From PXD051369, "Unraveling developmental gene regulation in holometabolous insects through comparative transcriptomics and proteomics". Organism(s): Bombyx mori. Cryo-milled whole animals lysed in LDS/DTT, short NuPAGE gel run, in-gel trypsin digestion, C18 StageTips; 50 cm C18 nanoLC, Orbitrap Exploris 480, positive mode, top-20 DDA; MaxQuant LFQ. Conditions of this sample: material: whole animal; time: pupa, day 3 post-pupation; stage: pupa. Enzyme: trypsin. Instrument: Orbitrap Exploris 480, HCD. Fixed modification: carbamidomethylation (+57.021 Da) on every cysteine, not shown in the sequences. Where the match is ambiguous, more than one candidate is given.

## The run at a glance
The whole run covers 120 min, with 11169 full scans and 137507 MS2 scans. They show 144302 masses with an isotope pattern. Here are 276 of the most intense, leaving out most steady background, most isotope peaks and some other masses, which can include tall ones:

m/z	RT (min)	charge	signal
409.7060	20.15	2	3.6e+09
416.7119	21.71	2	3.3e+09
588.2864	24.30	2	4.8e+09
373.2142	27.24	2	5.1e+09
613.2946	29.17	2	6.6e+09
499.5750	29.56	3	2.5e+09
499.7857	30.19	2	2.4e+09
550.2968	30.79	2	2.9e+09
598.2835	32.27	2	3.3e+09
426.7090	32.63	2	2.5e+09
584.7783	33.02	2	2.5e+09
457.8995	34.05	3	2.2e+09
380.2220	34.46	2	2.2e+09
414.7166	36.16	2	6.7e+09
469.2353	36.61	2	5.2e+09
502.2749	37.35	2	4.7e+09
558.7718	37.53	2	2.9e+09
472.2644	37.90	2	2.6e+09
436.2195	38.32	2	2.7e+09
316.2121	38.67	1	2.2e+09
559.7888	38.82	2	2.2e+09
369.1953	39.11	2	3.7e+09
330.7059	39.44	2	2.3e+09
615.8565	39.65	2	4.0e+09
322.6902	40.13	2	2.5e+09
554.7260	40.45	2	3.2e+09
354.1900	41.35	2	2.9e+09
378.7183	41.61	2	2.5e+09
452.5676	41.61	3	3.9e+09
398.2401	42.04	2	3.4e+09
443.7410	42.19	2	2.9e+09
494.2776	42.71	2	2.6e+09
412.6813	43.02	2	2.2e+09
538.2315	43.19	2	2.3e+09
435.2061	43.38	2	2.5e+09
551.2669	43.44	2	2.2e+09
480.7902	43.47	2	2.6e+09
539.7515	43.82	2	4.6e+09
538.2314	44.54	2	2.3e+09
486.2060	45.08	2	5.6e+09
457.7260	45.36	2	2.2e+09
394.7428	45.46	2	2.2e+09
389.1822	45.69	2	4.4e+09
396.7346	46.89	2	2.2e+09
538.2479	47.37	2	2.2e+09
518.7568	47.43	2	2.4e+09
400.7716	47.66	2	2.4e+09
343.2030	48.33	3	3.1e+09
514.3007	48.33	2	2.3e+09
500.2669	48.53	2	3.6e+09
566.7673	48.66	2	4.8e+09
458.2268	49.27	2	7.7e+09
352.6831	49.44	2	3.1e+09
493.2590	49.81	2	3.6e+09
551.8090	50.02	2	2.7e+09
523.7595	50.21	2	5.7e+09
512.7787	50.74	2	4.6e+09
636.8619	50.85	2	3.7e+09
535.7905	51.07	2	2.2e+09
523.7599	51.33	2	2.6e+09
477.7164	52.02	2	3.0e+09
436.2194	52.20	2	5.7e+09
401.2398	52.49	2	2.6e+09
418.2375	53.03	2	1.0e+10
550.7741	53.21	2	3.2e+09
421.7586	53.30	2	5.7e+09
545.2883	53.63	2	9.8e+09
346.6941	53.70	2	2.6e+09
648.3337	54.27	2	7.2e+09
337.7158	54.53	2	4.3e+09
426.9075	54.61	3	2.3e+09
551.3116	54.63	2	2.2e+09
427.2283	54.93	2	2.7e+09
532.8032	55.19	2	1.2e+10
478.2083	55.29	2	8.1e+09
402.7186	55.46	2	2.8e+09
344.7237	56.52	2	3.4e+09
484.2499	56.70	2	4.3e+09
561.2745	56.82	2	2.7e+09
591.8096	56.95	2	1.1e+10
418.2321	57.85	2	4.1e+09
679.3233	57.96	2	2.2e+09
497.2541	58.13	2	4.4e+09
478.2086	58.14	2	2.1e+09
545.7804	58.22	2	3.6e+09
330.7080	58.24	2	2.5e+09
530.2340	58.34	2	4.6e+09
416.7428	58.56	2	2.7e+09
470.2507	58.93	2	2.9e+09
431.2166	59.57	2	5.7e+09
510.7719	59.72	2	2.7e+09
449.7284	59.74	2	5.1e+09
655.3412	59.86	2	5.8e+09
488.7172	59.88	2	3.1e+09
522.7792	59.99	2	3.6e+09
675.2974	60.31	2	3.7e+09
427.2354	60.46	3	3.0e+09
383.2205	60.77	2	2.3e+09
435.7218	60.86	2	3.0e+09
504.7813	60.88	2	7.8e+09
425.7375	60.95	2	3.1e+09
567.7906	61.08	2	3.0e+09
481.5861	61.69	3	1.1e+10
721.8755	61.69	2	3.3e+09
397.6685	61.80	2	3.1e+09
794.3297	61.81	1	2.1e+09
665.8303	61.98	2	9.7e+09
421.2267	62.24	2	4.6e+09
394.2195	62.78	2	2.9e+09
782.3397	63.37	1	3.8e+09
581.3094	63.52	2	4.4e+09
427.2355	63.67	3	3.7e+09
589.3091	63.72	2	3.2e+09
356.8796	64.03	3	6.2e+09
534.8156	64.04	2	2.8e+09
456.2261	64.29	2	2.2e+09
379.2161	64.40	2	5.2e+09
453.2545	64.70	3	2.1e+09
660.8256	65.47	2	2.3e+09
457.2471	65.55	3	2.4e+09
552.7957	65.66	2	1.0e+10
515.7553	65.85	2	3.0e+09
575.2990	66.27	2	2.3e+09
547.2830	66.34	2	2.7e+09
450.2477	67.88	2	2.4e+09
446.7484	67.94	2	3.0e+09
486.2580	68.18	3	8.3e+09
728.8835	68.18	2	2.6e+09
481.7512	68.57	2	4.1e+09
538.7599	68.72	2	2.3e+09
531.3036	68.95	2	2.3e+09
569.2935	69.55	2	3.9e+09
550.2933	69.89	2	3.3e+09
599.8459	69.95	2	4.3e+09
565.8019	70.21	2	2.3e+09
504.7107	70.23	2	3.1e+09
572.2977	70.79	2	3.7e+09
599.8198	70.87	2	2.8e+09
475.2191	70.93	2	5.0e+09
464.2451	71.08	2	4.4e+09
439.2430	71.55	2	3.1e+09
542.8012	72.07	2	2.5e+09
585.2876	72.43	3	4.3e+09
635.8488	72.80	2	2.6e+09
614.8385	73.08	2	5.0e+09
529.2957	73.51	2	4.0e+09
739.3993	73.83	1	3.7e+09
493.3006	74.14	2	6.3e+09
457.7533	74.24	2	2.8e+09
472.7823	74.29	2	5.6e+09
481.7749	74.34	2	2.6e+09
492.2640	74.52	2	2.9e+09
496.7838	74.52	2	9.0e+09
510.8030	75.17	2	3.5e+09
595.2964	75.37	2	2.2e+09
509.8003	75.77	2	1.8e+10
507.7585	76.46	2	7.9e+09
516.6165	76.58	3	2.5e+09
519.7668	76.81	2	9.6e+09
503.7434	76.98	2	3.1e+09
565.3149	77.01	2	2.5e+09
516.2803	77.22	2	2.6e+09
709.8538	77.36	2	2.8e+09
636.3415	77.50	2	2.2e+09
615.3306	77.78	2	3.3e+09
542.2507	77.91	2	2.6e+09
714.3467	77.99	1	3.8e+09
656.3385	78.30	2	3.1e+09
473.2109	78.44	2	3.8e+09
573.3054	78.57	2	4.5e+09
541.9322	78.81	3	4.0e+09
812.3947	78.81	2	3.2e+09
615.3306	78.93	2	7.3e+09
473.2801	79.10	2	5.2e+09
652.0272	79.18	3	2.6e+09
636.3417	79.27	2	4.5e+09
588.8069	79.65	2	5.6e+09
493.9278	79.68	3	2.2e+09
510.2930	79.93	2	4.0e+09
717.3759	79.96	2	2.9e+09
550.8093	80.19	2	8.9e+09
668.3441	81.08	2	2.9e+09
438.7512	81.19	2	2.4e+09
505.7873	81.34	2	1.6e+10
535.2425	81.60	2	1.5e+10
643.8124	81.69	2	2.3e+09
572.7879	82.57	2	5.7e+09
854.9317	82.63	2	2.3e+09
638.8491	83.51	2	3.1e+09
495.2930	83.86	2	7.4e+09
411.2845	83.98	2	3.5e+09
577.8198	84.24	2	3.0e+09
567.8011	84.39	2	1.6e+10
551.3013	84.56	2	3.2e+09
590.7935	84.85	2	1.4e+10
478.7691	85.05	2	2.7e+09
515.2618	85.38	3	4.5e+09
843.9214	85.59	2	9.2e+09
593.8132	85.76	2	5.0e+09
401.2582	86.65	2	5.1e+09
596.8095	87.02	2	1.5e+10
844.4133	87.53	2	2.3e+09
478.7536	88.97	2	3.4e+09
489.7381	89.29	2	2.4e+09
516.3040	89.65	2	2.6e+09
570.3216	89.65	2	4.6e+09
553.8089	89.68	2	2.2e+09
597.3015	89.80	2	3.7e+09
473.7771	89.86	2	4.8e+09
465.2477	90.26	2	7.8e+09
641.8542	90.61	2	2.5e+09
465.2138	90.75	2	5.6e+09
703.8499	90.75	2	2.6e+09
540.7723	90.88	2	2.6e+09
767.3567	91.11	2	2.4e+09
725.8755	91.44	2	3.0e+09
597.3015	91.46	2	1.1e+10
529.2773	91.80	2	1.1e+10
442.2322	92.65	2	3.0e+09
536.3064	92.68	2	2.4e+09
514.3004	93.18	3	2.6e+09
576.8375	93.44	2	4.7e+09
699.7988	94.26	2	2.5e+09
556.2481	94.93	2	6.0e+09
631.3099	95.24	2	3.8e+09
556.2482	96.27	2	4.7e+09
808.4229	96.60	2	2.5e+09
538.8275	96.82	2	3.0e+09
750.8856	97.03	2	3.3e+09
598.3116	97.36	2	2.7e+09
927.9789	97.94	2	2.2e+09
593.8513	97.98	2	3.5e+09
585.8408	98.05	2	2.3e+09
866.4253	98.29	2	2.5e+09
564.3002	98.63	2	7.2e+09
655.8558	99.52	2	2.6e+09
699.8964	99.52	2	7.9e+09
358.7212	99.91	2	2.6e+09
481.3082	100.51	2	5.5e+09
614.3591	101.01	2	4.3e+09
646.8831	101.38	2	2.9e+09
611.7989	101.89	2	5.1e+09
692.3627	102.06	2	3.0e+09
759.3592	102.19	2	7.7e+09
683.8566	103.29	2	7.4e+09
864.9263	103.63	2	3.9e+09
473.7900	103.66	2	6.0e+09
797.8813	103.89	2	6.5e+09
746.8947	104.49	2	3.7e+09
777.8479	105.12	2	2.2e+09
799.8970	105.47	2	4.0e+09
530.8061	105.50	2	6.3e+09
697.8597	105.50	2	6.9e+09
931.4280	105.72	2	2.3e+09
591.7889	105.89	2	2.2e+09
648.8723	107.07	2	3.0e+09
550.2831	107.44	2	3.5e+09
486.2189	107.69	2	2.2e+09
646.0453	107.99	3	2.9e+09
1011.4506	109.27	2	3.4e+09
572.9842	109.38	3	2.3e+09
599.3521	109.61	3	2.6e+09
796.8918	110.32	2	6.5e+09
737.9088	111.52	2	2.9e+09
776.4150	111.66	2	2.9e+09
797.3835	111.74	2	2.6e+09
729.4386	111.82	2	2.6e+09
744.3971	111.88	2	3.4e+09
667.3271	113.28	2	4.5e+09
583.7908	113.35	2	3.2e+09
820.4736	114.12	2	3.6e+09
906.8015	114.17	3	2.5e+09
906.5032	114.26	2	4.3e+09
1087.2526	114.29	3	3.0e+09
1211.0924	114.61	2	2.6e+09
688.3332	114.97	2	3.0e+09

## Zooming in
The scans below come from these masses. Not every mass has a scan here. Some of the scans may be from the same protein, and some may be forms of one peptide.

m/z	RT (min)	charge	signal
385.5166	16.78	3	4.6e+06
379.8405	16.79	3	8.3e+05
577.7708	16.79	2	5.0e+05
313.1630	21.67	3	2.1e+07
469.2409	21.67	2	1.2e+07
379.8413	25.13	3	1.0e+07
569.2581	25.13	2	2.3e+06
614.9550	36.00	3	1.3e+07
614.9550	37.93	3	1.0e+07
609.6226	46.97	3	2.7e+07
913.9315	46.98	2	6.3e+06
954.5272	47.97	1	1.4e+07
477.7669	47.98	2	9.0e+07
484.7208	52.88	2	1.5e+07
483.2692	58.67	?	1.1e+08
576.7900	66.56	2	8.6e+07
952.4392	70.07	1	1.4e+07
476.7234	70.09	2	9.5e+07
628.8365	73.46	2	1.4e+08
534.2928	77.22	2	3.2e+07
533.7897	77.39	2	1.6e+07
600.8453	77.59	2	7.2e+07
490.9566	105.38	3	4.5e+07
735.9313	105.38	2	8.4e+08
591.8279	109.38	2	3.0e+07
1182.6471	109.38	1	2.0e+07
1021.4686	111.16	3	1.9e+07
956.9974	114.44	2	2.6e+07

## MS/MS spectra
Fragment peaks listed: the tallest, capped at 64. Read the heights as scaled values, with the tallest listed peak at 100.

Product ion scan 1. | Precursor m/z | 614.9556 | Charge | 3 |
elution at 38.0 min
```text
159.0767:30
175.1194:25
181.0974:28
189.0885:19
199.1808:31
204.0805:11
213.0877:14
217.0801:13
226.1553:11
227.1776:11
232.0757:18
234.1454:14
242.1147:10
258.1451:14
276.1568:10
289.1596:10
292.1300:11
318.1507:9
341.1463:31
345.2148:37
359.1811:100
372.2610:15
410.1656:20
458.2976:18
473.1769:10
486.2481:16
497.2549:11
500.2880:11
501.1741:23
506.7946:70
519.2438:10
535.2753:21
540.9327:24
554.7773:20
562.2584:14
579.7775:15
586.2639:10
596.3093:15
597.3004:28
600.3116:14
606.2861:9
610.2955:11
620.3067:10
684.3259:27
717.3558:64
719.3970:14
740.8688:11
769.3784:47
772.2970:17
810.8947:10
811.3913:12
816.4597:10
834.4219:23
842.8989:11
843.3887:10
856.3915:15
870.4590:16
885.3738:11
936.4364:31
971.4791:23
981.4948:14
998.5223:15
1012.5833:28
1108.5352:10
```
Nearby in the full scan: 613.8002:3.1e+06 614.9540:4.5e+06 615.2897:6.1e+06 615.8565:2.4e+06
Top hit: SAM[Oxidation]GIMQHHDAITGTEK (near certain)
Source protein: Alpha-mannosidase (A0A8R2QWV3)
Peaks accounted for: 769.3784 y14^2+ | 159.0767 b2 | 684.3259 y12^2+ | 834.4219 y8 | 971.4791 y9 | 535.2753 y5 | 554.7773 y10^2+ | 486.2481 y9^2+ | 719.3970 y7 | 258.1451 y2-H2O | 811.3913 y15-CH4SO^2+ M+1 | 610.2955 y11-NH3^2+ | 842.8989 y15^2+ | 740.8688 y13^2+ | 1108.5352 y10 | 810.8947 y15-CH4SO^2+ | 242.1147 b3-CH4SO | 276.1568 y2 | 318.1507 int(M[Oxidation]GI)

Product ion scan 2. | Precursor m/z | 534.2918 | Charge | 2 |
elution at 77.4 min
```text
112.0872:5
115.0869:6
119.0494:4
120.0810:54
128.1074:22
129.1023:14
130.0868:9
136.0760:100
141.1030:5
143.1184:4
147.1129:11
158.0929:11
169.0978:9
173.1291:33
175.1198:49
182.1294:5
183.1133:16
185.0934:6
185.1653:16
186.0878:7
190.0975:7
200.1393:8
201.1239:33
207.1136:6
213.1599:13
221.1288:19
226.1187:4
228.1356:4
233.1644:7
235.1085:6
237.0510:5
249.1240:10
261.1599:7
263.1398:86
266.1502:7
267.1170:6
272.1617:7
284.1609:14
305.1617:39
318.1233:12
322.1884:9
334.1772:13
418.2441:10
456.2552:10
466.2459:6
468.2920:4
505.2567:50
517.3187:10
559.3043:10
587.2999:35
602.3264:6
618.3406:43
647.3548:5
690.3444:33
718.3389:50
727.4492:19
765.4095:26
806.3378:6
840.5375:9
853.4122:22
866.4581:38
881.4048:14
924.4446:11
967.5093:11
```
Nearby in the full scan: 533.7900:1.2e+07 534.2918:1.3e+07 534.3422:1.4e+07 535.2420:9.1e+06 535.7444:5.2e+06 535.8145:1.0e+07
Top hit: VTTFLGICR selected as M+1 (near certain)
Source protein: Alpha-mannosidase (A0A8R2QWV3)
Peaks accounted for: 120.0810 immonium F | 505.2567 y4 | 175.1198 y1 | 618.3406 y5 | 866.4581 y7 | 173.1291 a2 | 201.1239 b2 | 765.4095 y6 | 183.1133 b2-H2O | 284.1609 b3-H2O | 318.1233 y2-NH3 | 967.5093 y8 | 158.0929 y1-NH3 | 112.0872 immonium R-NH3

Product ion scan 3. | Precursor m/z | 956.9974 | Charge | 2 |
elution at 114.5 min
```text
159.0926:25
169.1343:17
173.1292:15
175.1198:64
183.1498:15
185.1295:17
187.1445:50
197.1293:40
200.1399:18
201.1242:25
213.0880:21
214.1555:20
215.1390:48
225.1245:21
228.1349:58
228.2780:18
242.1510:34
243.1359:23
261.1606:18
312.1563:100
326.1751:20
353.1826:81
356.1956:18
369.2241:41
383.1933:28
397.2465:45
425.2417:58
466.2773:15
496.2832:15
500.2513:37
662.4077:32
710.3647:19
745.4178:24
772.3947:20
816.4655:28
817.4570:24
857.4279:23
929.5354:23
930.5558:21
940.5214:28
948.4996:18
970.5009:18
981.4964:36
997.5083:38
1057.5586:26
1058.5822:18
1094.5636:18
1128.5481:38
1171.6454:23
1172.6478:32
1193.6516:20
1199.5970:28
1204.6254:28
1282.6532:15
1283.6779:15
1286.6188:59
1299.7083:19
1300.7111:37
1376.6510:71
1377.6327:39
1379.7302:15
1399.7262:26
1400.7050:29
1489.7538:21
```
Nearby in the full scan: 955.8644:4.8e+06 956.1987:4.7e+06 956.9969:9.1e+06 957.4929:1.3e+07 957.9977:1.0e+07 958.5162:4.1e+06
Top hit: ELASLLSAMGYDGLFLGR (very likely)
Source protein: Alpha-mannosidase (A0A8R2QWV3)
Peaks accounted for: 175.1198 y1 | 1286.6188 y12 | 215.1390 a2 | 997.5083 y9 | 1128.5481 y10 | 662.4077 y6 | 383.1933 b4-H2O | 1199.5970 y11 | 1399.7262 y13 | 243.1359 b2 | 225.1245 b2-H2O | 948.4996 p-NH3^2+ | 496.2832 b5-H2O

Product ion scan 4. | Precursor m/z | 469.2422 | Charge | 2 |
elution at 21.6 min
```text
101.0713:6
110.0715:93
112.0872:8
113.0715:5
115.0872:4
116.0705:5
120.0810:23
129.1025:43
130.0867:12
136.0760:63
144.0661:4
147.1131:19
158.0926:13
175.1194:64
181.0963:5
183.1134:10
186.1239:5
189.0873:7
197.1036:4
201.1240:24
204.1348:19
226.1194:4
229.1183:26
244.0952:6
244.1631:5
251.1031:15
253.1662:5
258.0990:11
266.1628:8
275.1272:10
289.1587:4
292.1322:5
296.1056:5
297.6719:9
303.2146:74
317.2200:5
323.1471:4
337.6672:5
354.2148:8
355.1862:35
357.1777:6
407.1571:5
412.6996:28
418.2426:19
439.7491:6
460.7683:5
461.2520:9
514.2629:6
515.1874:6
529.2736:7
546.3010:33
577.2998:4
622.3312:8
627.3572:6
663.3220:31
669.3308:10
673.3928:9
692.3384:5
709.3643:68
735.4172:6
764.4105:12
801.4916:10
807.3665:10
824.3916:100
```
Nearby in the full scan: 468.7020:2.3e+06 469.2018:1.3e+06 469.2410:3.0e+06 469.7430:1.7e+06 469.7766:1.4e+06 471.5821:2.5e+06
Top hit: IDYQDKR (very likely)
Source protein: Alpha-mannosidase (A0A8R2QWV3)
Peaks accounted for: 824.3916 y6 | 303.2146 y2 | 709.3643 y5 | 175.1194 y1 | 136.0760 immonium Y | 355.1862 y5^2+ | 546.3010 y4 | 412.6996 y6^2+ | 229.1183 b2 | 201.1240 a2 | 418.2426 y3 | 158.0926 y1-NH3 | 807.3665 y6-NH3 | 112.0872 immonium R-NH3 | 529.2736 y4-NH3 | 101.0713 immonium Q | 244.0952 int(QD) | 407.1571 int(DYQ) | 292.1322 int(YQ) | 692.3384 y5-NH3

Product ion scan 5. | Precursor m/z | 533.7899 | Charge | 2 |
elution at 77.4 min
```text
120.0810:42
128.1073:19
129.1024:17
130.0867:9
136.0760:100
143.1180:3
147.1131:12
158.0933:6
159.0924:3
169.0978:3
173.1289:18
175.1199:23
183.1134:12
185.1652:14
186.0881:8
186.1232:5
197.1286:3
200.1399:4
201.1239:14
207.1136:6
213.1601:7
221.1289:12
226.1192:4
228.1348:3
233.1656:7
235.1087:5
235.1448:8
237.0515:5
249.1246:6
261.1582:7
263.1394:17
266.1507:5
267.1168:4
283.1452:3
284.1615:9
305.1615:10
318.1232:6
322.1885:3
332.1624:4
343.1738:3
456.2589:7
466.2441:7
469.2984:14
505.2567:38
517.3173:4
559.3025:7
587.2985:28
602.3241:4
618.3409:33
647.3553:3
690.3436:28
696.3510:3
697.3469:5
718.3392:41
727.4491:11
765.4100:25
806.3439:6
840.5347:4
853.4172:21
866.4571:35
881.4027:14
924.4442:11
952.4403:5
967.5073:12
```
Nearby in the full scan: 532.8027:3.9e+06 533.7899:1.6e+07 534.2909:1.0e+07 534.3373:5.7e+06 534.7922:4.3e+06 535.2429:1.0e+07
Top hit: VTTFLGICR (near certain)
Source protein: Alpha-mannosidase (A0A8R2QWV3)
Peaks accounted for: 120.0810 immonium F | 505.2567 y4 | 866.4571 y7 | 618.3409 y5 | 765.4100 y6 | 175.1199 y1 | 173.1289 a2 | 201.1239 b2 | 967.5073 y8 | 183.1134 b2-H2O | 284.1615 b3-H2O | 318.1232 y2-NH3 | 158.0933 y1-NH3

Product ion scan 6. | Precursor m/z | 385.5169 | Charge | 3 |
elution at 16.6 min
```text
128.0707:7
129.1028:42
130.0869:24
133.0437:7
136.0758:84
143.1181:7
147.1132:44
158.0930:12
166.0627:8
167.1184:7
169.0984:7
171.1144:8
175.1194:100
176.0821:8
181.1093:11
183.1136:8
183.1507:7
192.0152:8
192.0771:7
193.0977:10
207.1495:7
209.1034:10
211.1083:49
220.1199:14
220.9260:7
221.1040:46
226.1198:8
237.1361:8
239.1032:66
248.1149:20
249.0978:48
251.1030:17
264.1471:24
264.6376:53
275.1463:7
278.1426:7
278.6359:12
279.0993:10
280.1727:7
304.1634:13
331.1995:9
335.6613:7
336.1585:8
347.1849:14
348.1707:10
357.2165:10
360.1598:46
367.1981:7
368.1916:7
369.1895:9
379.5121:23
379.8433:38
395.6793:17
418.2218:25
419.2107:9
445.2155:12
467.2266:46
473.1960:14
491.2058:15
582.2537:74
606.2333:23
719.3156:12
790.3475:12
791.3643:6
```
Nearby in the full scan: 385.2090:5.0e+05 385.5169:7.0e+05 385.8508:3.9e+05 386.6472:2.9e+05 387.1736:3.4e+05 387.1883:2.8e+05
Top hit: QHVAHDYER (near certain)
Source protein: Alpha-mannosidase (A0A8R2QWV3)
Peaks accounted for: 175.1194 y1 | 136.0758 immonium Y | 582.2537 y4 | 249.0978 b2-NH3 | 467.2266 y3 | 360.1598 y5^2+ | 379.8433 p-NH3^3+ | 418.2218 b4-H2O | 379.5121 p-H2O^3+ | 248.1149 b2-H2O | 251.1030 int(DY-CO) | 395.6793 y6^2+ | 347.1849 b3-H2O | 304.1634 y2 | 278.6359 b5-NH3^2+ | 158.0930 y1-NH3 | 790.3475 y6 | 445.2155 y7^2+ | 719.3156 y5 | 181.1093 int(AH-CO) | 209.1034 int(AH) | 279.0993 int(DY) | 348.1707 b3-NH3 | 419.2107 b4-NH3 | 237.1361 int(HV) | 171.1144 int(VA) | 143.1181 int(VA-CO) | 278.1426 b5-H2O^2+ | 335.6613 b6-H2O^2+

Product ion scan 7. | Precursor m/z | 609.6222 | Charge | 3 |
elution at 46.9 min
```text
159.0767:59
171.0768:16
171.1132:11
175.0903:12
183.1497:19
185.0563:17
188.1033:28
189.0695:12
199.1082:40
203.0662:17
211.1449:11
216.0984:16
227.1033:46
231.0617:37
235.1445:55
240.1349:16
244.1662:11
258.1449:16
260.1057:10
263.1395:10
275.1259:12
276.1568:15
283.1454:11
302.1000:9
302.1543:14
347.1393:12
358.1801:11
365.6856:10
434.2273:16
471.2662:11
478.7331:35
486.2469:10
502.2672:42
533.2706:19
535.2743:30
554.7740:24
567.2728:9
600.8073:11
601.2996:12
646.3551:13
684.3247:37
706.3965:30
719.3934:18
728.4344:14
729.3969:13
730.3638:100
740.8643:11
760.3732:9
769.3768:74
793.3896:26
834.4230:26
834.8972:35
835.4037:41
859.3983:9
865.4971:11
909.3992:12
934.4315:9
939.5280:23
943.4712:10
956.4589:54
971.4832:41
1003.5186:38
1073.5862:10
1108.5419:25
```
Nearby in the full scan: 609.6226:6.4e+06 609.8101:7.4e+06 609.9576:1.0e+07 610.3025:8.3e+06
Against scan 1, the neutral mass is about 16.00 Da lighter. Recurring here: scan 1's y8, y9, y9^2+, y10, y10^2+, y12^2+, y13^2+ and y14^2+. Moved by the same mass, divided by the ion's charge: that scan's y15^2+ to 834.8972.
Top hit: SAMGIMQHHDAITGTEK (near certain)
Source protein: Alpha-mannosidase (A0A8R2QWV3)
Peaks accounted for: 769.3768 y14^2+ | 159.0767 b2 | 835.4037 y15^2+ M+1 | 971.4832 y9 | 684.3247 y12^2+ | 834.8972 y15^2+ | 535.2743 y5 | 834.4230 y8 | 1108.5419 y10 | 554.7740 y10^2+ | 719.3934 y7 | 434.2273 y4 | 258.1449 y2-H2O | 276.1568 y2 | 302.1543 int(MGI) | 347.1393 b4 | 740.8643 y13^2+ | 260.1057 int(AMG) | 486.2469 y9^2+ | 760.3732 y14-H2O^2+

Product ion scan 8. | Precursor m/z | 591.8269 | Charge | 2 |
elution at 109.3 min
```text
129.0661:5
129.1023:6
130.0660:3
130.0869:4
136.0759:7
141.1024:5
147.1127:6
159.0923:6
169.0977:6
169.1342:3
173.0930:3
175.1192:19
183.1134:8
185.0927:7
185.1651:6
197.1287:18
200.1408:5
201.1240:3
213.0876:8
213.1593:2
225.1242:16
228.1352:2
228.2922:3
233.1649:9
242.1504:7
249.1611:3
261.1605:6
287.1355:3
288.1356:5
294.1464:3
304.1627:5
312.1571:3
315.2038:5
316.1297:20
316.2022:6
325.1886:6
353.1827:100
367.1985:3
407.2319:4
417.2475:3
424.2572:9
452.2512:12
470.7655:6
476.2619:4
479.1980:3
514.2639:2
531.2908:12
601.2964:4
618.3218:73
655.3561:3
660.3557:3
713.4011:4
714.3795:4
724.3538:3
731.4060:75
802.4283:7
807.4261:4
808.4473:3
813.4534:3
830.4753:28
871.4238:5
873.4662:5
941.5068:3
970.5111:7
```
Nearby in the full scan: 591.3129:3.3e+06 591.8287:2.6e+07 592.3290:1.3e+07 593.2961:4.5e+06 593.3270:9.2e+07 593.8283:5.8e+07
Top hit: [Gln->pyro-Glu]-QLQVLSNLER (near certain)
Source protein: Alpha-mannosidase (A0A8R2QWV3)
Peaks accounted for: 353.1827 b3 | 731.4060 y6 | 618.3218 y5 | 830.4753 y7 | 175.1192 y1 | 197.1287 a2 | 225.1242 b2 | 452.2512 b4 | 531.2908 y4 | 424.2572 a4 | 183.1134 int(LS-H2O) | 242.1504 int(LQ) | 185.1651 int(VL-CO) | 470.7655 y8-H2O^2+ | 325.1886 a3 | 200.1408 int(QV-CO) | 304.1627 y2 | 714.3795 y6-NH3 | 407.2319 y7-NH3^2+ | 601.2964 y5-NH3 | 713.4011 y6-H2O | 941.5068 y8-NH3 | 201.1240 int(LS) | 287.1355 y2-NH3 | 813.4534 y7-NH3 | 417.2475 y3 | 213.1593 int(VL) | 228.1352 int(QV) | 514.2639 y4-NH3

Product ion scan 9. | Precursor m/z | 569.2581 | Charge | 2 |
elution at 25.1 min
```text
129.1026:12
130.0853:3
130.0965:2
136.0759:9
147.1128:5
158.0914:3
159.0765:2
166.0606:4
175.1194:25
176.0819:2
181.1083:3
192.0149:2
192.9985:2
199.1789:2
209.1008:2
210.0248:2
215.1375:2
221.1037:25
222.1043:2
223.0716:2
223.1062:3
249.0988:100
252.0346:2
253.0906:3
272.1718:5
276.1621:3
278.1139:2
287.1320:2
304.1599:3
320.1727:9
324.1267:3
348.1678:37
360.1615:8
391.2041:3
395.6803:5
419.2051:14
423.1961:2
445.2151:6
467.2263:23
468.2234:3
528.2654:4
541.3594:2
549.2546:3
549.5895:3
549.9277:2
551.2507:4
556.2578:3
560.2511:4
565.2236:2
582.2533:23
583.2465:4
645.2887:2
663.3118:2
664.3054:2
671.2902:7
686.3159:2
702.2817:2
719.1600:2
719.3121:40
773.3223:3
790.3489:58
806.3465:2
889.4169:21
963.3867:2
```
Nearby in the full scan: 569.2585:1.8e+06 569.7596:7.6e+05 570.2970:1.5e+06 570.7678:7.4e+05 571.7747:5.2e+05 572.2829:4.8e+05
Against scan 6, this peptide measures about 17.03 Da lighter. Recurring here: that scan's y2, y3, y4, y5, y5^2+, y6, y6^2+ and y7^2+.
Top hit: [Gln->pyro-Glu]-QHVAHDYER (near certain)
Source protein: Alpha-mannosidase (A0A8R2QWV3)
Peaks accounted for: 249.0988 b2 | 790.3489 y6 | 719.3121 y5 | 348.1678 b3 | 175.1194 y1 | 221.1037 a2 | 582.2533 y4 | 467.2263 y3 | 889.4169 y7 | 419.2051 b4 | 320.1727 a3 | 136.0759 immonium Y | 360.1615 y5^2+ | 671.2902 b6 | 445.2151 y7^2+ | 395.6803 y6^2+ | 560.2511 p-H2O^2+ | 158.0914 y1-NH3 | 773.3223 y6-NH3 | 304.1599 y2 | 222.1043 a2 M+1 | 702.2817 y5-NH3 | 565.2236 y4-NH3 | 423.1961 int(VAHD) | 287.1320 y2-NH3

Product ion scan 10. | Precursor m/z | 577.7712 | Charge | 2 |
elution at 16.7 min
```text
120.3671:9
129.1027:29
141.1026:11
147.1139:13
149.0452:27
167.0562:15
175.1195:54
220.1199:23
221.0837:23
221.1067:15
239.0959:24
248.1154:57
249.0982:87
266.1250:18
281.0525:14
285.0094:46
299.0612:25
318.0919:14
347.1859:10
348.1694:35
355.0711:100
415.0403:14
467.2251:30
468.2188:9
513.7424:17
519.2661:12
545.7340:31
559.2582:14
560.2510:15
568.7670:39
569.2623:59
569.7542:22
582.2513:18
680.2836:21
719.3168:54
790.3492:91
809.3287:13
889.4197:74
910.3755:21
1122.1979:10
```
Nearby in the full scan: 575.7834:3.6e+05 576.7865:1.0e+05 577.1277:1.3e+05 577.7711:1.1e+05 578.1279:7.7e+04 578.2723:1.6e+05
Same neutral mass as scan 6, in a different charge state and at about the same time. Recurring here: that scan's y1, y3, y4, y5 and y6.
Top hit: QHVAHDYER (near certain)
Source protein: Alpha-mannosidase (A0A8R2QWV3)
Peaks accounted for: 790.3492 y6 | 249.0982 b2-NH3 | 889.4197 y7 | 569.2623 p-NH3^2+ | 248.1154 b2-H2O | 175.1195 y1 | 719.3168 y5 | 568.7670 p-H2O^2+ | 348.1694 b3-NH3 | 467.2251 y3 | 582.2513 y4 | 266.1250 b2 | 513.7424 y8^2+ | 347.1859 b3-H2O

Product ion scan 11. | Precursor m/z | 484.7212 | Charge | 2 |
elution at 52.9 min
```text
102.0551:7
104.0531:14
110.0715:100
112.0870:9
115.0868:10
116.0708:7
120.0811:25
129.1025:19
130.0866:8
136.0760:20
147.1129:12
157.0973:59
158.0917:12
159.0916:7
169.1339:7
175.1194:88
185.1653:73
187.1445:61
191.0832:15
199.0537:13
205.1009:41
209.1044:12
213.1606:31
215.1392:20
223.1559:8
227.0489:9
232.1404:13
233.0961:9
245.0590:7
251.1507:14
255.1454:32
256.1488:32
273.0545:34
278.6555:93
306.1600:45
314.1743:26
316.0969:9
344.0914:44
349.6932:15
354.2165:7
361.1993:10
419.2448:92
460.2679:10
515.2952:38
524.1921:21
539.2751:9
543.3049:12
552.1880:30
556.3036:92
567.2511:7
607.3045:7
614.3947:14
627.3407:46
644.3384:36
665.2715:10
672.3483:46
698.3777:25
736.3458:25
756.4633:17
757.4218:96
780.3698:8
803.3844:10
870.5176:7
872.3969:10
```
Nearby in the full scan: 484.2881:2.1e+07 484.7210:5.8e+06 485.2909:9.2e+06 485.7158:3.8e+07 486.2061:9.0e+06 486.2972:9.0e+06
Top hit: TMEM[Oxidation]VWR (very likely)
Source protein: Alpha-mannosidase (A0A8R2QWV3)
Peaks accounted for: 175.1194 y1 | 672.3483 y5-CH4SO | 205.1009 a2 | 736.3458 y5 | 104.0531 immonium M | 543.3049 y4-CH4SO | 158.0917 y1-NH3 | 361.1993 y2 | 460.2679 y3 | 803.3844 y6-CH4SO | 233.0961 b2 | 112.0870 immonium R-NH3 | 607.3045 y4 | 159.0916 immonium W | 102.0551 immonium E

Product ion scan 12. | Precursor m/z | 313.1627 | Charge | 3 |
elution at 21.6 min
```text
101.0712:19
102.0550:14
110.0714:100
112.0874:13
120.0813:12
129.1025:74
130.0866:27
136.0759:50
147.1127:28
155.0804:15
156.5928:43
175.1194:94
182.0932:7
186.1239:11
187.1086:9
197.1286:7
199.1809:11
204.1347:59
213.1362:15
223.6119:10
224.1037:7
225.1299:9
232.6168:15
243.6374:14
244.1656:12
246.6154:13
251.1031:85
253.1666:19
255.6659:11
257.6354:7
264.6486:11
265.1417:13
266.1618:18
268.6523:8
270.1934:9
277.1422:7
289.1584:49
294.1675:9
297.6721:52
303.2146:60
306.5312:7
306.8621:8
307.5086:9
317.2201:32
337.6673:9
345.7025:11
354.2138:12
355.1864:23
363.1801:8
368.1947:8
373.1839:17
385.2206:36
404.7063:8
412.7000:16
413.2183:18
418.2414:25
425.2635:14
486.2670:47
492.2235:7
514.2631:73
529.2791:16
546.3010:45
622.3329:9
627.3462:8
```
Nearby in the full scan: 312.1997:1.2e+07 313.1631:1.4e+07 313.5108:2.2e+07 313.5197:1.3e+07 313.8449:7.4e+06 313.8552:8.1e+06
Same neutral mass as scan 4, in a different charge state and at about the same time. Shared peaks include that scan's y1, y2, y3, y4, y5^2+ and y6^2+.
Top hit: IDYQDKR (near certain)
Source protein: Alpha-mannosidase (A0A8R2QWV3)
Peaks accounted for: 175.1194 y1 | 303.2146 y2 | 136.0759 immonium Y | 546.3010 y4 | 418.2414 y3 | 355.1864 y5^2+ | 101.0712 immonium Q | 373.1839 b6-H2O^2+ | 412.7000 y6^2+ | 529.2791 y4-NH3 | 265.1417 y4-NH3^2+ | 112.0874 immonium R-NH3 | 264.6486 y4-H2O^2+

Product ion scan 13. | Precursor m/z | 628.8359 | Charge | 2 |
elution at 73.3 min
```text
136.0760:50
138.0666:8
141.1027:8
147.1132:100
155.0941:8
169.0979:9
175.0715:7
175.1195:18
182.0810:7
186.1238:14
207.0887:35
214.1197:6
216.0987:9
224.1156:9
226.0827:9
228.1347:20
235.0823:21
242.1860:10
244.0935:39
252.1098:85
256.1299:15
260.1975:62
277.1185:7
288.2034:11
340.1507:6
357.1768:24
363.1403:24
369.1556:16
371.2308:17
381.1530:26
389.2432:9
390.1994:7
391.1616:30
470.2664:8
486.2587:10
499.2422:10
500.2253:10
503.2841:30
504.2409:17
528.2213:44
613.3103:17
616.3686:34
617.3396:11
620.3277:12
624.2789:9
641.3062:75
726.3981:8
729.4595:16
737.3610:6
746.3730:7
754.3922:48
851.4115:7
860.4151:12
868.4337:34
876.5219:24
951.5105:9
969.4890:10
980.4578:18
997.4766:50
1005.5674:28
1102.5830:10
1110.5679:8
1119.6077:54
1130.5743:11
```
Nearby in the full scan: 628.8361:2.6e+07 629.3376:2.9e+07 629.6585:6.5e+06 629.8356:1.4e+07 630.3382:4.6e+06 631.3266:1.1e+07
Top hit: HNEFILNELK (near certain)
Source protein: Alpha-mannosidase (A0A8R2QWV3)
Peaks accounted for: 147.1132 y1 | 252.1098 b2 | 641.3062 b5 | 260.1975 y2 | 1119.6077 y9 | 997.4766 b8 | 754.3922 b6 | 528.2213 b4 | 244.0935 int(NE) | 868.4337 b7 | 616.3686 y5 | 503.2841 y4 | 391.1616 int(NEF) | 1005.5674 y8 | 381.1530 b3 | 357.1768 int(LNE) | 876.5219 y7 | 363.1403 b3-H2O | 235.0823 b2-NH3 | 228.1347 int(LN) | 980.4578 b8-NH3 | 613.3103 a5 | 371.2308 y3-H2O | 729.4595 y6 | 620.3277 p-NH3^2+ | 500.2253 a4 | 242.1860 y2-H2O | 1102.5830 y9-NH3 | 486.2587 y4-NH3 | 499.2422 b8^2+ | 216.0987 int(NE-CO) | 226.0827 int(NE-H2O) | 389.2432 y3 | 224.1156 a2 | 624.2789 b5-NH3 | 726.3981 a6 | 1110.5679 b9 | 851.4115 b7-NH3 | 277.1185 int(EF) | 737.3610 b6-NH3

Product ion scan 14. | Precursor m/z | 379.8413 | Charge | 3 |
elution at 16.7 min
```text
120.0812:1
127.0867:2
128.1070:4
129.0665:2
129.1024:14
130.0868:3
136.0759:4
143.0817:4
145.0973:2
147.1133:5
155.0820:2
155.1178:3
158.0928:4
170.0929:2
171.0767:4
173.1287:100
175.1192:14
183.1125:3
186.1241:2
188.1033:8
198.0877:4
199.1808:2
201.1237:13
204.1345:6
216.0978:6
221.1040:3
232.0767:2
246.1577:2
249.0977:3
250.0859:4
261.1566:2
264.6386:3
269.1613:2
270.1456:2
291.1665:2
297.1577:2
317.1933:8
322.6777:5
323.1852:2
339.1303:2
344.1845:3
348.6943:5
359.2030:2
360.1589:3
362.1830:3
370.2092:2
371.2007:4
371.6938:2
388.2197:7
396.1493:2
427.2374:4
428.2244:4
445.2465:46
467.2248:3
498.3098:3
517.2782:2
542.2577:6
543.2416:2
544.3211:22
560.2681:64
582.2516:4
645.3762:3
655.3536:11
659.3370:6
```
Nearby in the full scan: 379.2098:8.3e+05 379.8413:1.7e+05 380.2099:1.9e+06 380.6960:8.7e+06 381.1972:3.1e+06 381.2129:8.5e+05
The same neutral mass as scan 9, in a different charge state, but 8 min earlier. Shared peaks include scan 9's b2, y1, y3, y4 and y5^2+.
Top hit: [Gln->pyro-Glu]-QHVAHDYER (likely)
Source protein: Alpha-mannosidase (A0A8R2QWV3), if the peptide is right
Peaks accounted for: 175.1192 y1 | 158.0928 y1-NH3 | 582.2516 y4 | 136.0759 immonium Y | 360.1589 y5^2+ | 249.0977 b2 | 467.2248 y3 | 221.1040 a2
Probable second peptide in the scan: TVDGPSGK [z=2] - 147.1133 y1 | 201.1237 b2 | 204.1345 y2 | 291.1665 y3 | 388.2197 y4 | 560.2681 y6 | 659.3370 y7

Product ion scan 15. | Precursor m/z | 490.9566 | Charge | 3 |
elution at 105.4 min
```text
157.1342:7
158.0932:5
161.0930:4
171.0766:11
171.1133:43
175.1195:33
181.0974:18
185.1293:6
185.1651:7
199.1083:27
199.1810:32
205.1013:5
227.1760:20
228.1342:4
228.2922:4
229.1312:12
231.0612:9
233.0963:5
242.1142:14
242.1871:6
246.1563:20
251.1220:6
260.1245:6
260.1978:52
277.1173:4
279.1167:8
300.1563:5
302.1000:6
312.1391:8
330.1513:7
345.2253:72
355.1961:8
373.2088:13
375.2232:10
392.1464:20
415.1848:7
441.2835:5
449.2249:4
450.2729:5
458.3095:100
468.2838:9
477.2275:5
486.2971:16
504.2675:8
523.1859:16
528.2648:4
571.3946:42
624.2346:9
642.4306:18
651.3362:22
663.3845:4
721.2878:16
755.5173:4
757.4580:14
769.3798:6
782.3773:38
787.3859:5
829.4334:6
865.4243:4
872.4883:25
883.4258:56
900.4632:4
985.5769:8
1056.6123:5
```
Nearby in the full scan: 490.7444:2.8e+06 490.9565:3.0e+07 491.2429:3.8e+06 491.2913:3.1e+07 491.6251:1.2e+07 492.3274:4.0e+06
Top hit: ILSTAIDDALLVAR (near certain)
Source protein: Alpha-mannosidase (A0A8R2QWV3)
Peaks accounted for: 458.3095 y4 | 345.2253 y3 | 171.1133 int(VA) | 571.3946 y5 | 175.1195 y1 | 199.1810 a2 | 872.4883 y8 | 227.1760 b2 | 246.1563 y2 | 642.4306 y6 | 486.2971 b5 | 242.1142 int(STA-H2O) | 757.4580 y7 | 373.2088 int(LSTA) | 229.1312 y2-NH3 | 231.0612 int(DD) | 468.2838 b5-H2O | 985.5769 y9 | 415.1848 int(AIDD) | 157.1342 int(AI-CO) | 302.1000 int(DDA) | 829.4334 b8 | 260.1245 int(STA) | 185.1293 int(AI) | 1056.6123 y10 | 441.2835 y4-NH3 | 300.1563 int(AID) | 158.0932 y1-NH3 | 900.4632 b9

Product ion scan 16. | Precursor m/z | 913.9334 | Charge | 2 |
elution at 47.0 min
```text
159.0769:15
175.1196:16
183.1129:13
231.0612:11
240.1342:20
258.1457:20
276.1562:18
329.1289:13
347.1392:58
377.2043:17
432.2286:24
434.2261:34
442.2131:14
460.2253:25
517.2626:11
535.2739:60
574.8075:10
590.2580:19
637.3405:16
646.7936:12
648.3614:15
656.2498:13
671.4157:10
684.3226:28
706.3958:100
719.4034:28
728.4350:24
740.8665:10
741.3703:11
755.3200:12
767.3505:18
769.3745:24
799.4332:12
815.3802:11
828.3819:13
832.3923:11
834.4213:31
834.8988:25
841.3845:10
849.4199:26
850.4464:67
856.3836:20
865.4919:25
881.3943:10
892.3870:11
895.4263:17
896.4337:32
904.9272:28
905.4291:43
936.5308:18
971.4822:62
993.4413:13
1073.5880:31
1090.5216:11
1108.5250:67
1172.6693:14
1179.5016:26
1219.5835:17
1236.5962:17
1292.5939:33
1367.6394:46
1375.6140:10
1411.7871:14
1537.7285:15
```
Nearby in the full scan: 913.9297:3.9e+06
Same neutral mass as scan 7, at another charge and at about the same time. Recurring here: that scan's y5, y7, y8, y9, y12^2+, y13^2+, y14^2+ and y15^2+.
Top hit: SAMGIMQHHDAITGTEK (near certain)
Source protein: Alpha-mannosidase (A0A8R2QWV3)
Peaks accounted for: 971.4822 y9 | 535.2739 y5 | 347.1392 b4 | 1367.6394 y12 | 905.4291 p-H2O^2+ M+1 | 434.2261 y4 | 1292.5939 b12 | 834.4213 y8 | 904.9272 p-H2O^2+ | 684.3226 y12^2+ | 719.4034 y7 | 1179.5016 b11 | 834.8988 y15^2+ | 460.2253 b5 | 769.3745 y14^2+ | 432.2286 a5 | 856.3836 b8 | 258.1457 y2-H2O | 590.2580 b11^2+ | 276.1562 y2 | 767.3505 b15-H2O^2+ | 377.2043 y3 | 1219.5835 y11-NH3 | 1236.5962 y11 | 648.3614 y6 | 159.0769 b2 | 442.2131 b5-H2O | 993.4413 b9 | 329.1289 b4-H2O | 646.7936 b12^2+ | 741.3703 y13^2+ M+1 | 1090.5216 y10-H2O | 517.2626 y5-H2O | 740.8665 y13^2+

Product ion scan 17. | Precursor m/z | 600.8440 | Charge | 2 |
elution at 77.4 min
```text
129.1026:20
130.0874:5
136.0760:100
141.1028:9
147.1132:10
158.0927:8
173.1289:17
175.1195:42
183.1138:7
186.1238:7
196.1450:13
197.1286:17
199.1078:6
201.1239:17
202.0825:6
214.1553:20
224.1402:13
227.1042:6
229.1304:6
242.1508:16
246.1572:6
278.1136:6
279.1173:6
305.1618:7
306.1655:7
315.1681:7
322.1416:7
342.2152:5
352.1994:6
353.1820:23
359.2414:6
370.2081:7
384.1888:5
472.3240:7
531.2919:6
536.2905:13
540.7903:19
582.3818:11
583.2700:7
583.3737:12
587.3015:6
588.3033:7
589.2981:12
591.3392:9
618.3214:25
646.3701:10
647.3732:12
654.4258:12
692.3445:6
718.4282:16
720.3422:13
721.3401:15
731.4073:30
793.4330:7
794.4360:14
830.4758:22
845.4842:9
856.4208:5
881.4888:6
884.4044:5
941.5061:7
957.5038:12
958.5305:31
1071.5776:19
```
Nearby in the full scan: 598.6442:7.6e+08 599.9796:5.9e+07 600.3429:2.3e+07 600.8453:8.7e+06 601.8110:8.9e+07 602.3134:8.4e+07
Top hit: QLQVLSNLER selected as M+1 (near certain)
Source protein: Alpha-mannosidase (A0A8R2QWV3)
Peaks accounted for: 175.1195 y1 | 958.5305 y8 | 731.4073 y6 | 618.3214 y5 | 353.1820 b3-NH3 | 830.4758 y7 | 214.1553 a2 | 242.1508 b2 | 224.1402 b2-H2O | 591.3392 p-H2O^2+ | 158.0927 y1-NH3 | 370.2081 b3 | 941.5061 y8-NH3 | 315.1681 int(LSN) | 352.1994 b3-H2O | 531.2919 y4 | 342.2152 a3

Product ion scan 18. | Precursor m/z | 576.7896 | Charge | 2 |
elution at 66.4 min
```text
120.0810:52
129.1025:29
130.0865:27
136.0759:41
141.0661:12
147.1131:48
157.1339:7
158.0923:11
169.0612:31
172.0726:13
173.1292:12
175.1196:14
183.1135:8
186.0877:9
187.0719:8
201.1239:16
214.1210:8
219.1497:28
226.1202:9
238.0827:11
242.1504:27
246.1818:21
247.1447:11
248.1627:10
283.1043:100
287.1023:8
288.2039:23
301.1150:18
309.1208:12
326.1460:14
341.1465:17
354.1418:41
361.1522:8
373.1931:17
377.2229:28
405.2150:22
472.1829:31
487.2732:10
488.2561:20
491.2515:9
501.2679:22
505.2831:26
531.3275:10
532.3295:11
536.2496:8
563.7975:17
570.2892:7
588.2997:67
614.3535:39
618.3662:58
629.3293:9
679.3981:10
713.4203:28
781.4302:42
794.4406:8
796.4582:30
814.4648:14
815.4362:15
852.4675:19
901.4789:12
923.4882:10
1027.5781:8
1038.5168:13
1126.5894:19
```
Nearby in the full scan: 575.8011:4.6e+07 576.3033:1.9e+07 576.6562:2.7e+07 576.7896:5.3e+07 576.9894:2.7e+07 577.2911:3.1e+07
Top hit: EGNAYLQMVK (near certain)
Source protein: Alpha-mannosidase (A0A8R2QWV3)
Peaks accounted for: 283.1043 b3-H2O | 618.3662 y5 | 147.1131 y1 | 781.4302 y6 | 354.1418 b4-H2O | 136.0759 immonium Y | 169.0612 b2-H2O | 129.1025 y1-H2O | 377.2229 y3 | 130.0865 y1-NH3 | 505.2831 y4 | 405.2150 int(YLQ) | 246.1818 y2 | 488.2561 y4-NH3 | 852.4675 y7 | 301.1150 b3 | 373.1931 int(LQM) | 487.2732 y4-H2O | 187.0719 b2

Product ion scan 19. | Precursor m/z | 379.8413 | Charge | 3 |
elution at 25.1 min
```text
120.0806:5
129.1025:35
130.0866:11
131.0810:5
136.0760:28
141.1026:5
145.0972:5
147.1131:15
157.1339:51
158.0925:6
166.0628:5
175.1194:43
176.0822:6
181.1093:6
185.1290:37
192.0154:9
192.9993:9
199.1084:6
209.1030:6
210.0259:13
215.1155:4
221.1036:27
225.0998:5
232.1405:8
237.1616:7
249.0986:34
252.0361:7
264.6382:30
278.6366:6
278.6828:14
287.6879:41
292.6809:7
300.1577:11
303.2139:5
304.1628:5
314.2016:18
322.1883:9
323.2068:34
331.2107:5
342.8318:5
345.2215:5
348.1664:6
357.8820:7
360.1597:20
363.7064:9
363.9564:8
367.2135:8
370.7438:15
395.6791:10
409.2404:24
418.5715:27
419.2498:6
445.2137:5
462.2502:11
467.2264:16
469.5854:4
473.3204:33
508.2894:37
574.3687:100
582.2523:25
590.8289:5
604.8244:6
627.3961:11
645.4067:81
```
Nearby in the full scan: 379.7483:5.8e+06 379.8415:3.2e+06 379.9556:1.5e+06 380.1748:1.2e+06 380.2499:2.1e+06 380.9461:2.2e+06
Same neutral mass as scan 9, at another charge and at about the same time. Shared peaks include scan 9's b3, y1, y2, y3, y4, y5^2+, y6^2+ and y7^2+.
Top hit: [Gln->pyro-Glu]-QHVAHDYER (near certain)
Source protein: Alpha-mannosidase (A0A8R2QWV3)
Peaks accounted for: 175.1194 y1 | 249.0986 b2 | 136.0760 immonium Y | 221.1036 a2 | 582.2523 y4 | 360.1597 y5^2+ | 467.2264 y3 | 395.6791 y6^2+ | 278.6366 b5^2+ | 348.1664 b3 | 158.0925 y1-NH3 | 342.8318 y8^3+ | 445.2137 y7^2+ | 304.1628 y2

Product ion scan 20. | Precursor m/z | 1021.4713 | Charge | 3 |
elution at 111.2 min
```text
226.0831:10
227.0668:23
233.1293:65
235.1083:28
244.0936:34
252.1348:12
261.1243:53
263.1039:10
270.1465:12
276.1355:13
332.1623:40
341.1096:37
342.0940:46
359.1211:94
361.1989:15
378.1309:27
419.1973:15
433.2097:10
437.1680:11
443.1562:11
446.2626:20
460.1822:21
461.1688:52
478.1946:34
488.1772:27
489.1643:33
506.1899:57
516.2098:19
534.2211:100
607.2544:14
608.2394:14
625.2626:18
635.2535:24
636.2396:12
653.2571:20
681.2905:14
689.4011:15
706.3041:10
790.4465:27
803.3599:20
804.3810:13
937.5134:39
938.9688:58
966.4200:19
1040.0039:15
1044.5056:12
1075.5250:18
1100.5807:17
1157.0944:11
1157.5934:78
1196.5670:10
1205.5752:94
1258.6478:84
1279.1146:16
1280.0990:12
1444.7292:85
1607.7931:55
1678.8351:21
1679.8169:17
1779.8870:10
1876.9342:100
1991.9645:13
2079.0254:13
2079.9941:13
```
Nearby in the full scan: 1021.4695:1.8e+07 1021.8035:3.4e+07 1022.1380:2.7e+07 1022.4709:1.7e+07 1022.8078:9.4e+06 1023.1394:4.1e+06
Top hit: QDDFFPYASDPTAYWTGYFTSRPTTK (near certain)
Source protein: Alpha-mannosidase (A0A8R2QWV3)
Peaks accounted for: 1876.9342 y16 | 534.2211 int(PYASD) | 1205.5752 y21^2+ | 359.1211 b3 | 1444.7292 y12 | 1258.6478 y11 | 1157.5934 y10 | 233.1293 int(PY-CO) | 938.9688 y16^2+ | 506.1899 b4 | 1607.7931 y13 | 261.1243 int(PY) | 342.0940 b3-NH3 | 332.1623 int(PYA) | 937.5134 y8 | 341.1096 b3-H2O | 244.0936 b2 | 478.1946 a4 | 489.1643 b4-NH3 | 235.1083 int(YA) | 378.1309 int(DDF) | 488.1772 b4-H2O | 790.4465 y7 | 635.2535 b5-H2O | 227.0668 b2-NH3 | 1678.8351 y14 | 653.2571 b5 | 446.2626 y4 | 1075.5250 y19^2+ | 625.2626 a5 | 1100.5807 y9 | 1279.1146 y22^2+ | 1040.0039 y18^2+ | 419.1973 int(PYAS) | 689.4011 y6 | 1991.9645 y17 | 636.2396 b5-NH3 | 252.1348 int(PTA-H2O) | 270.1465 int(PTA) | 437.1680 int(YASD) | 1779.8870 y15 | 1196.5670 y21-H2O^2+ | 263.1039 int(DF) | 433.2097 int(PTAY) | 226.0831 b2-H2O

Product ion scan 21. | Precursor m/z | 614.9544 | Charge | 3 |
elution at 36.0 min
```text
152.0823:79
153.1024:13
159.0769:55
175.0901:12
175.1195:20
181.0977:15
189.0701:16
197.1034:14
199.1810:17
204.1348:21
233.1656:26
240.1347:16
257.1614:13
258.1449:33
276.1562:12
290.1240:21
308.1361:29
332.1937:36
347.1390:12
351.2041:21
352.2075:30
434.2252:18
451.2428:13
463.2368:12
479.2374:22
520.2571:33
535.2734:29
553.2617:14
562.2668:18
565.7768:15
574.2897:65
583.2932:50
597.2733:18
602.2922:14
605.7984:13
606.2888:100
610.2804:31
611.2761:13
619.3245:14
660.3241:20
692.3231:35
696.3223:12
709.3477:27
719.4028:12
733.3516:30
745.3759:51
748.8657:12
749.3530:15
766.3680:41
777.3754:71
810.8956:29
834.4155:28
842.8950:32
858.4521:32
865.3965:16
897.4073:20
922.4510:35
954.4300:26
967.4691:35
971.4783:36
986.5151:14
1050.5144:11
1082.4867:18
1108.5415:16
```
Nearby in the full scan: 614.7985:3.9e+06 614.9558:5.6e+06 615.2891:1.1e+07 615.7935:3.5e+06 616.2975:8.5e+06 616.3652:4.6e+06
Same precursor as scan 1, but 2 min earlier. A modification may sit on another residue here, which would move the fragments between the two sites. Recurring here: scan 1's b2, y2, y5, y8, y9, y10 and y15^2+.
Top hit: SAMGIM[Oxidation]QHHDAITGTEK (near certain)
Source protein: Alpha-mannosidase (A0A8R2QWV3)
Peaks accounted for: 777.3754 y14^2+ | 159.0769 b2 | 745.3759 y14-CH4SO^2+ | 971.4783 y9 | 692.3231 y12^2+ | 258.1449 y2-H2O | 842.8950 y15^2+ | 535.2734 y5 | 810.8956 y15-CH4SO^2+ | 834.4155 y8 | 660.3241 y12-CH4SO^2+ | 434.2252 y4 | 562.2668 y15^3+ | 1108.5415 y10 | 696.3223 b13-H2O^2+ | 347.1390 b4 | 748.8657 y13^2+ | 276.1562 y2

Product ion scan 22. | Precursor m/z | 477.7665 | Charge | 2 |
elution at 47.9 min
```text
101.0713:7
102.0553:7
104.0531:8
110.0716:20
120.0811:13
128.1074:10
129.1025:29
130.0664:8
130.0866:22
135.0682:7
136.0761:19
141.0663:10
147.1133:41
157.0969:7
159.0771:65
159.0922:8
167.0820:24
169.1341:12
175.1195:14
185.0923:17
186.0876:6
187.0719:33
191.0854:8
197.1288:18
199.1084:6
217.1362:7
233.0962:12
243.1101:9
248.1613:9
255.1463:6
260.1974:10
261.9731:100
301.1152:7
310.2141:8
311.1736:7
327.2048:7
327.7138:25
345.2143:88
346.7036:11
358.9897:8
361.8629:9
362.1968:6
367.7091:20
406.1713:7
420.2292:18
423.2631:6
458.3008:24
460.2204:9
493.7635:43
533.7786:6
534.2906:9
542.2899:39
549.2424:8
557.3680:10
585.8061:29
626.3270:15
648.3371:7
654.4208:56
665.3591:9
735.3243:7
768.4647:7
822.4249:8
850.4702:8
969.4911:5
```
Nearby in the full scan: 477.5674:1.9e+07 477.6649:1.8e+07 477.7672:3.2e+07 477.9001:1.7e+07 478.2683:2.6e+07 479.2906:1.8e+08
Top hit: DANPVLPTK (near certain)
Source protein: Alpha-mannosidase (A0A8R2QWV3)
Peaks accounted for: 345.2143 y3 | 159.0771 a2 | 654.4208 y6 | 147.1133 y1 | 187.0719 b2 | 129.1025 y1-H2O | 327.7138 y6^2+ | 458.3008 y4 | 130.0866 y1-NH3 | 557.3680 y5 | 248.1613 y2 | 310.2141 int(PVL) | 301.1152 b3 | 327.2048 y3-H2O | 311.1736 int(NPV) | 768.4647 y7

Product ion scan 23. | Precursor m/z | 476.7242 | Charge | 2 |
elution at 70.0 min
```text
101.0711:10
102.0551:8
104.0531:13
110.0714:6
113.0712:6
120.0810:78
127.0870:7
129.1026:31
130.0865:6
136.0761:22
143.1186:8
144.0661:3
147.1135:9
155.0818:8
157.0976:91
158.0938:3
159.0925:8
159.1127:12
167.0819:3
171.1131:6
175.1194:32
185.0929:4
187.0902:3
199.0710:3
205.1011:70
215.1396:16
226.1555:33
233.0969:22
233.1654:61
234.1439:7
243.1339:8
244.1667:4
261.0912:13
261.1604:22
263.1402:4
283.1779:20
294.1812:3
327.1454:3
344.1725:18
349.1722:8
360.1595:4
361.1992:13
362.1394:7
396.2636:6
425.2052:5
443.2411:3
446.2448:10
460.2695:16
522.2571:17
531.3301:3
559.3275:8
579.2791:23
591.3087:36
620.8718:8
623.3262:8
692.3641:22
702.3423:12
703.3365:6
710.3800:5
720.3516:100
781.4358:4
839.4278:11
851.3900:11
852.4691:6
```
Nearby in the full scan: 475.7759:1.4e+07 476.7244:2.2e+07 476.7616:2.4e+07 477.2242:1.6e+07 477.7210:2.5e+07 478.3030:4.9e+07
Relative to scan 11, this peptide measures about 15.99 Da lighter. Recurring here: scan 11's b2, y1, y2 and y3. Shifted by that mass: scan 11's y4 to 591.3087, y5 to 720.3516.
Top hit: TMEMVWR (near certain)
Source protein: Alpha-mannosidase (A0A8R2QWV3)
Peaks accounted for: 720.3516 y5 | 205.1011 a2 | 591.3087 y4 | 175.1194 y1 | 233.0969 b2 | 344.1725 y2-NH3 | 460.2695 y3 | 361.1992 y2 | 104.0531 immonium M | 702.3423 y5-H2O | 851.3900 y6 | 102.0551 immonium E | 159.0925 immonium W | 362.1394 b3 | 360.1595 int(EMV) | 158.0938 y1-NH3 | 443.2411 y3-NH3

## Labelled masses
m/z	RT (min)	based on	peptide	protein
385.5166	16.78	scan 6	QHVAHDYER	Alpha-mannosidase (A0A8R2QWV3)
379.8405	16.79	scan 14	[Gln->pyro-Glu]-QHVAHDYER (uncertain)	Alpha-mannosidase (A0A8R2QWV3), if the peptide is right
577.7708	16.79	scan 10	QHVAHDYER	Alpha-mannosidase (A0A8R2QWV3)
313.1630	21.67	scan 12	IDYQDKR	Alpha-mannosidase (A0A8R2QWV3)
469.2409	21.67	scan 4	IDYQDKR	Alpha-mannosidase (A0A8R2QWV3)
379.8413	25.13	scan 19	[Gln->pyro-Glu]-QHVAHDYER	Alpha-mannosidase (A0A8R2QWV3)
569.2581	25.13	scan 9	[Gln->pyro-Glu]-QHVAHDYER	Alpha-mannosidase (A0A8R2QWV3)
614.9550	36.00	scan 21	SAMGIM[Oxidation]QHHDAITGTEK	Alpha-mannosidase (A0A8R2QWV3)
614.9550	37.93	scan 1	SAM[Oxidation]GIMQHHDAITGTEK	Alpha-mannosidase (A0A8R2QWV3)
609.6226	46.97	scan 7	SAMGIMQHHDAITGTEK	Alpha-mannosidase (A0A8R2QWV3)
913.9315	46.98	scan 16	SAMGIMQHHDAITGTEK	Alpha-mannosidase (A0A8R2QWV3)
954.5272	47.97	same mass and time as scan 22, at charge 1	DANPVLPTK	Alpha-mannosidase (A0A8R2QWV3)
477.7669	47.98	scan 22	DANPVLPTK	Alpha-mannosidase (A0A8R2QWV3)
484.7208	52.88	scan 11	TMEM[Oxidation]VWR	Alpha-mannosidase (A0A8R2QWV3)
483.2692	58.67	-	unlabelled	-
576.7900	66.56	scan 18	EGNAYLQMVK	Alpha-mannosidase (A0A8R2QWV3)
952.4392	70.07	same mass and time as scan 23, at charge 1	TMEMVWR	Alpha-mannosidase (A0A8R2QWV3)
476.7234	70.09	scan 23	TMEMVWR	Alpha-mannosidase (A0A8R2QWV3)
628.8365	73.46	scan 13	HNEFILNELK	Alpha-mannosidase (A0A8R2QWV3)
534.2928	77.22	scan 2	VTTFLGICR selected as M+1	Alpha-mannosidase (A0A8R2QWV3)
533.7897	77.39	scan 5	VTTFLGICR	Alpha-mannosidase (A0A8R2QWV3)
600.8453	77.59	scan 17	QLQVLSNLER selected as M+1	Alpha-mannosidase (A0A8R2QWV3)
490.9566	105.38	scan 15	ILSTAIDDALLVAR	Alpha-mannosidase (A0A8R2QWV3)
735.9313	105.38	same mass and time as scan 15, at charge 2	ILSTAIDDALLVAR	Alpha-mannosidase (A0A8R2QWV3)
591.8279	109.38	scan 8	[Gln->pyro-Glu]-QLQVLSNLER	Alpha-mannosidase (A0A8R2QWV3)
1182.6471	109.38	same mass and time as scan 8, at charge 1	[Gln->pyro-Glu]-QLQVLSNLER	Alpha-mannosidase (A0A8R2QWV3)
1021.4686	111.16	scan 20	QDDFFPYASDPTAYWTGYFTSRPTTK	Alpha-mannosidase (A0A8R2QWV3)
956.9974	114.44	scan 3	ELASLLSAMGYDGLFLGR	Alpha-mannosidase (A0A8R2QWV3)

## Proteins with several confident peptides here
- Scans 1, 2, 3, 4, 5, 6, 7, 8, 9, 10, 11, 12, 13, 15, 16, 17, 18, 19, 20, 21, 22 and 23: 12 peptides of Alpha-mannosidase (A0A8R2QWV3). These scans cover residues 190-214, 221-227, 279-287, 352-386 and 391-460 of its 1035 residues. Scan 14 may belong here too.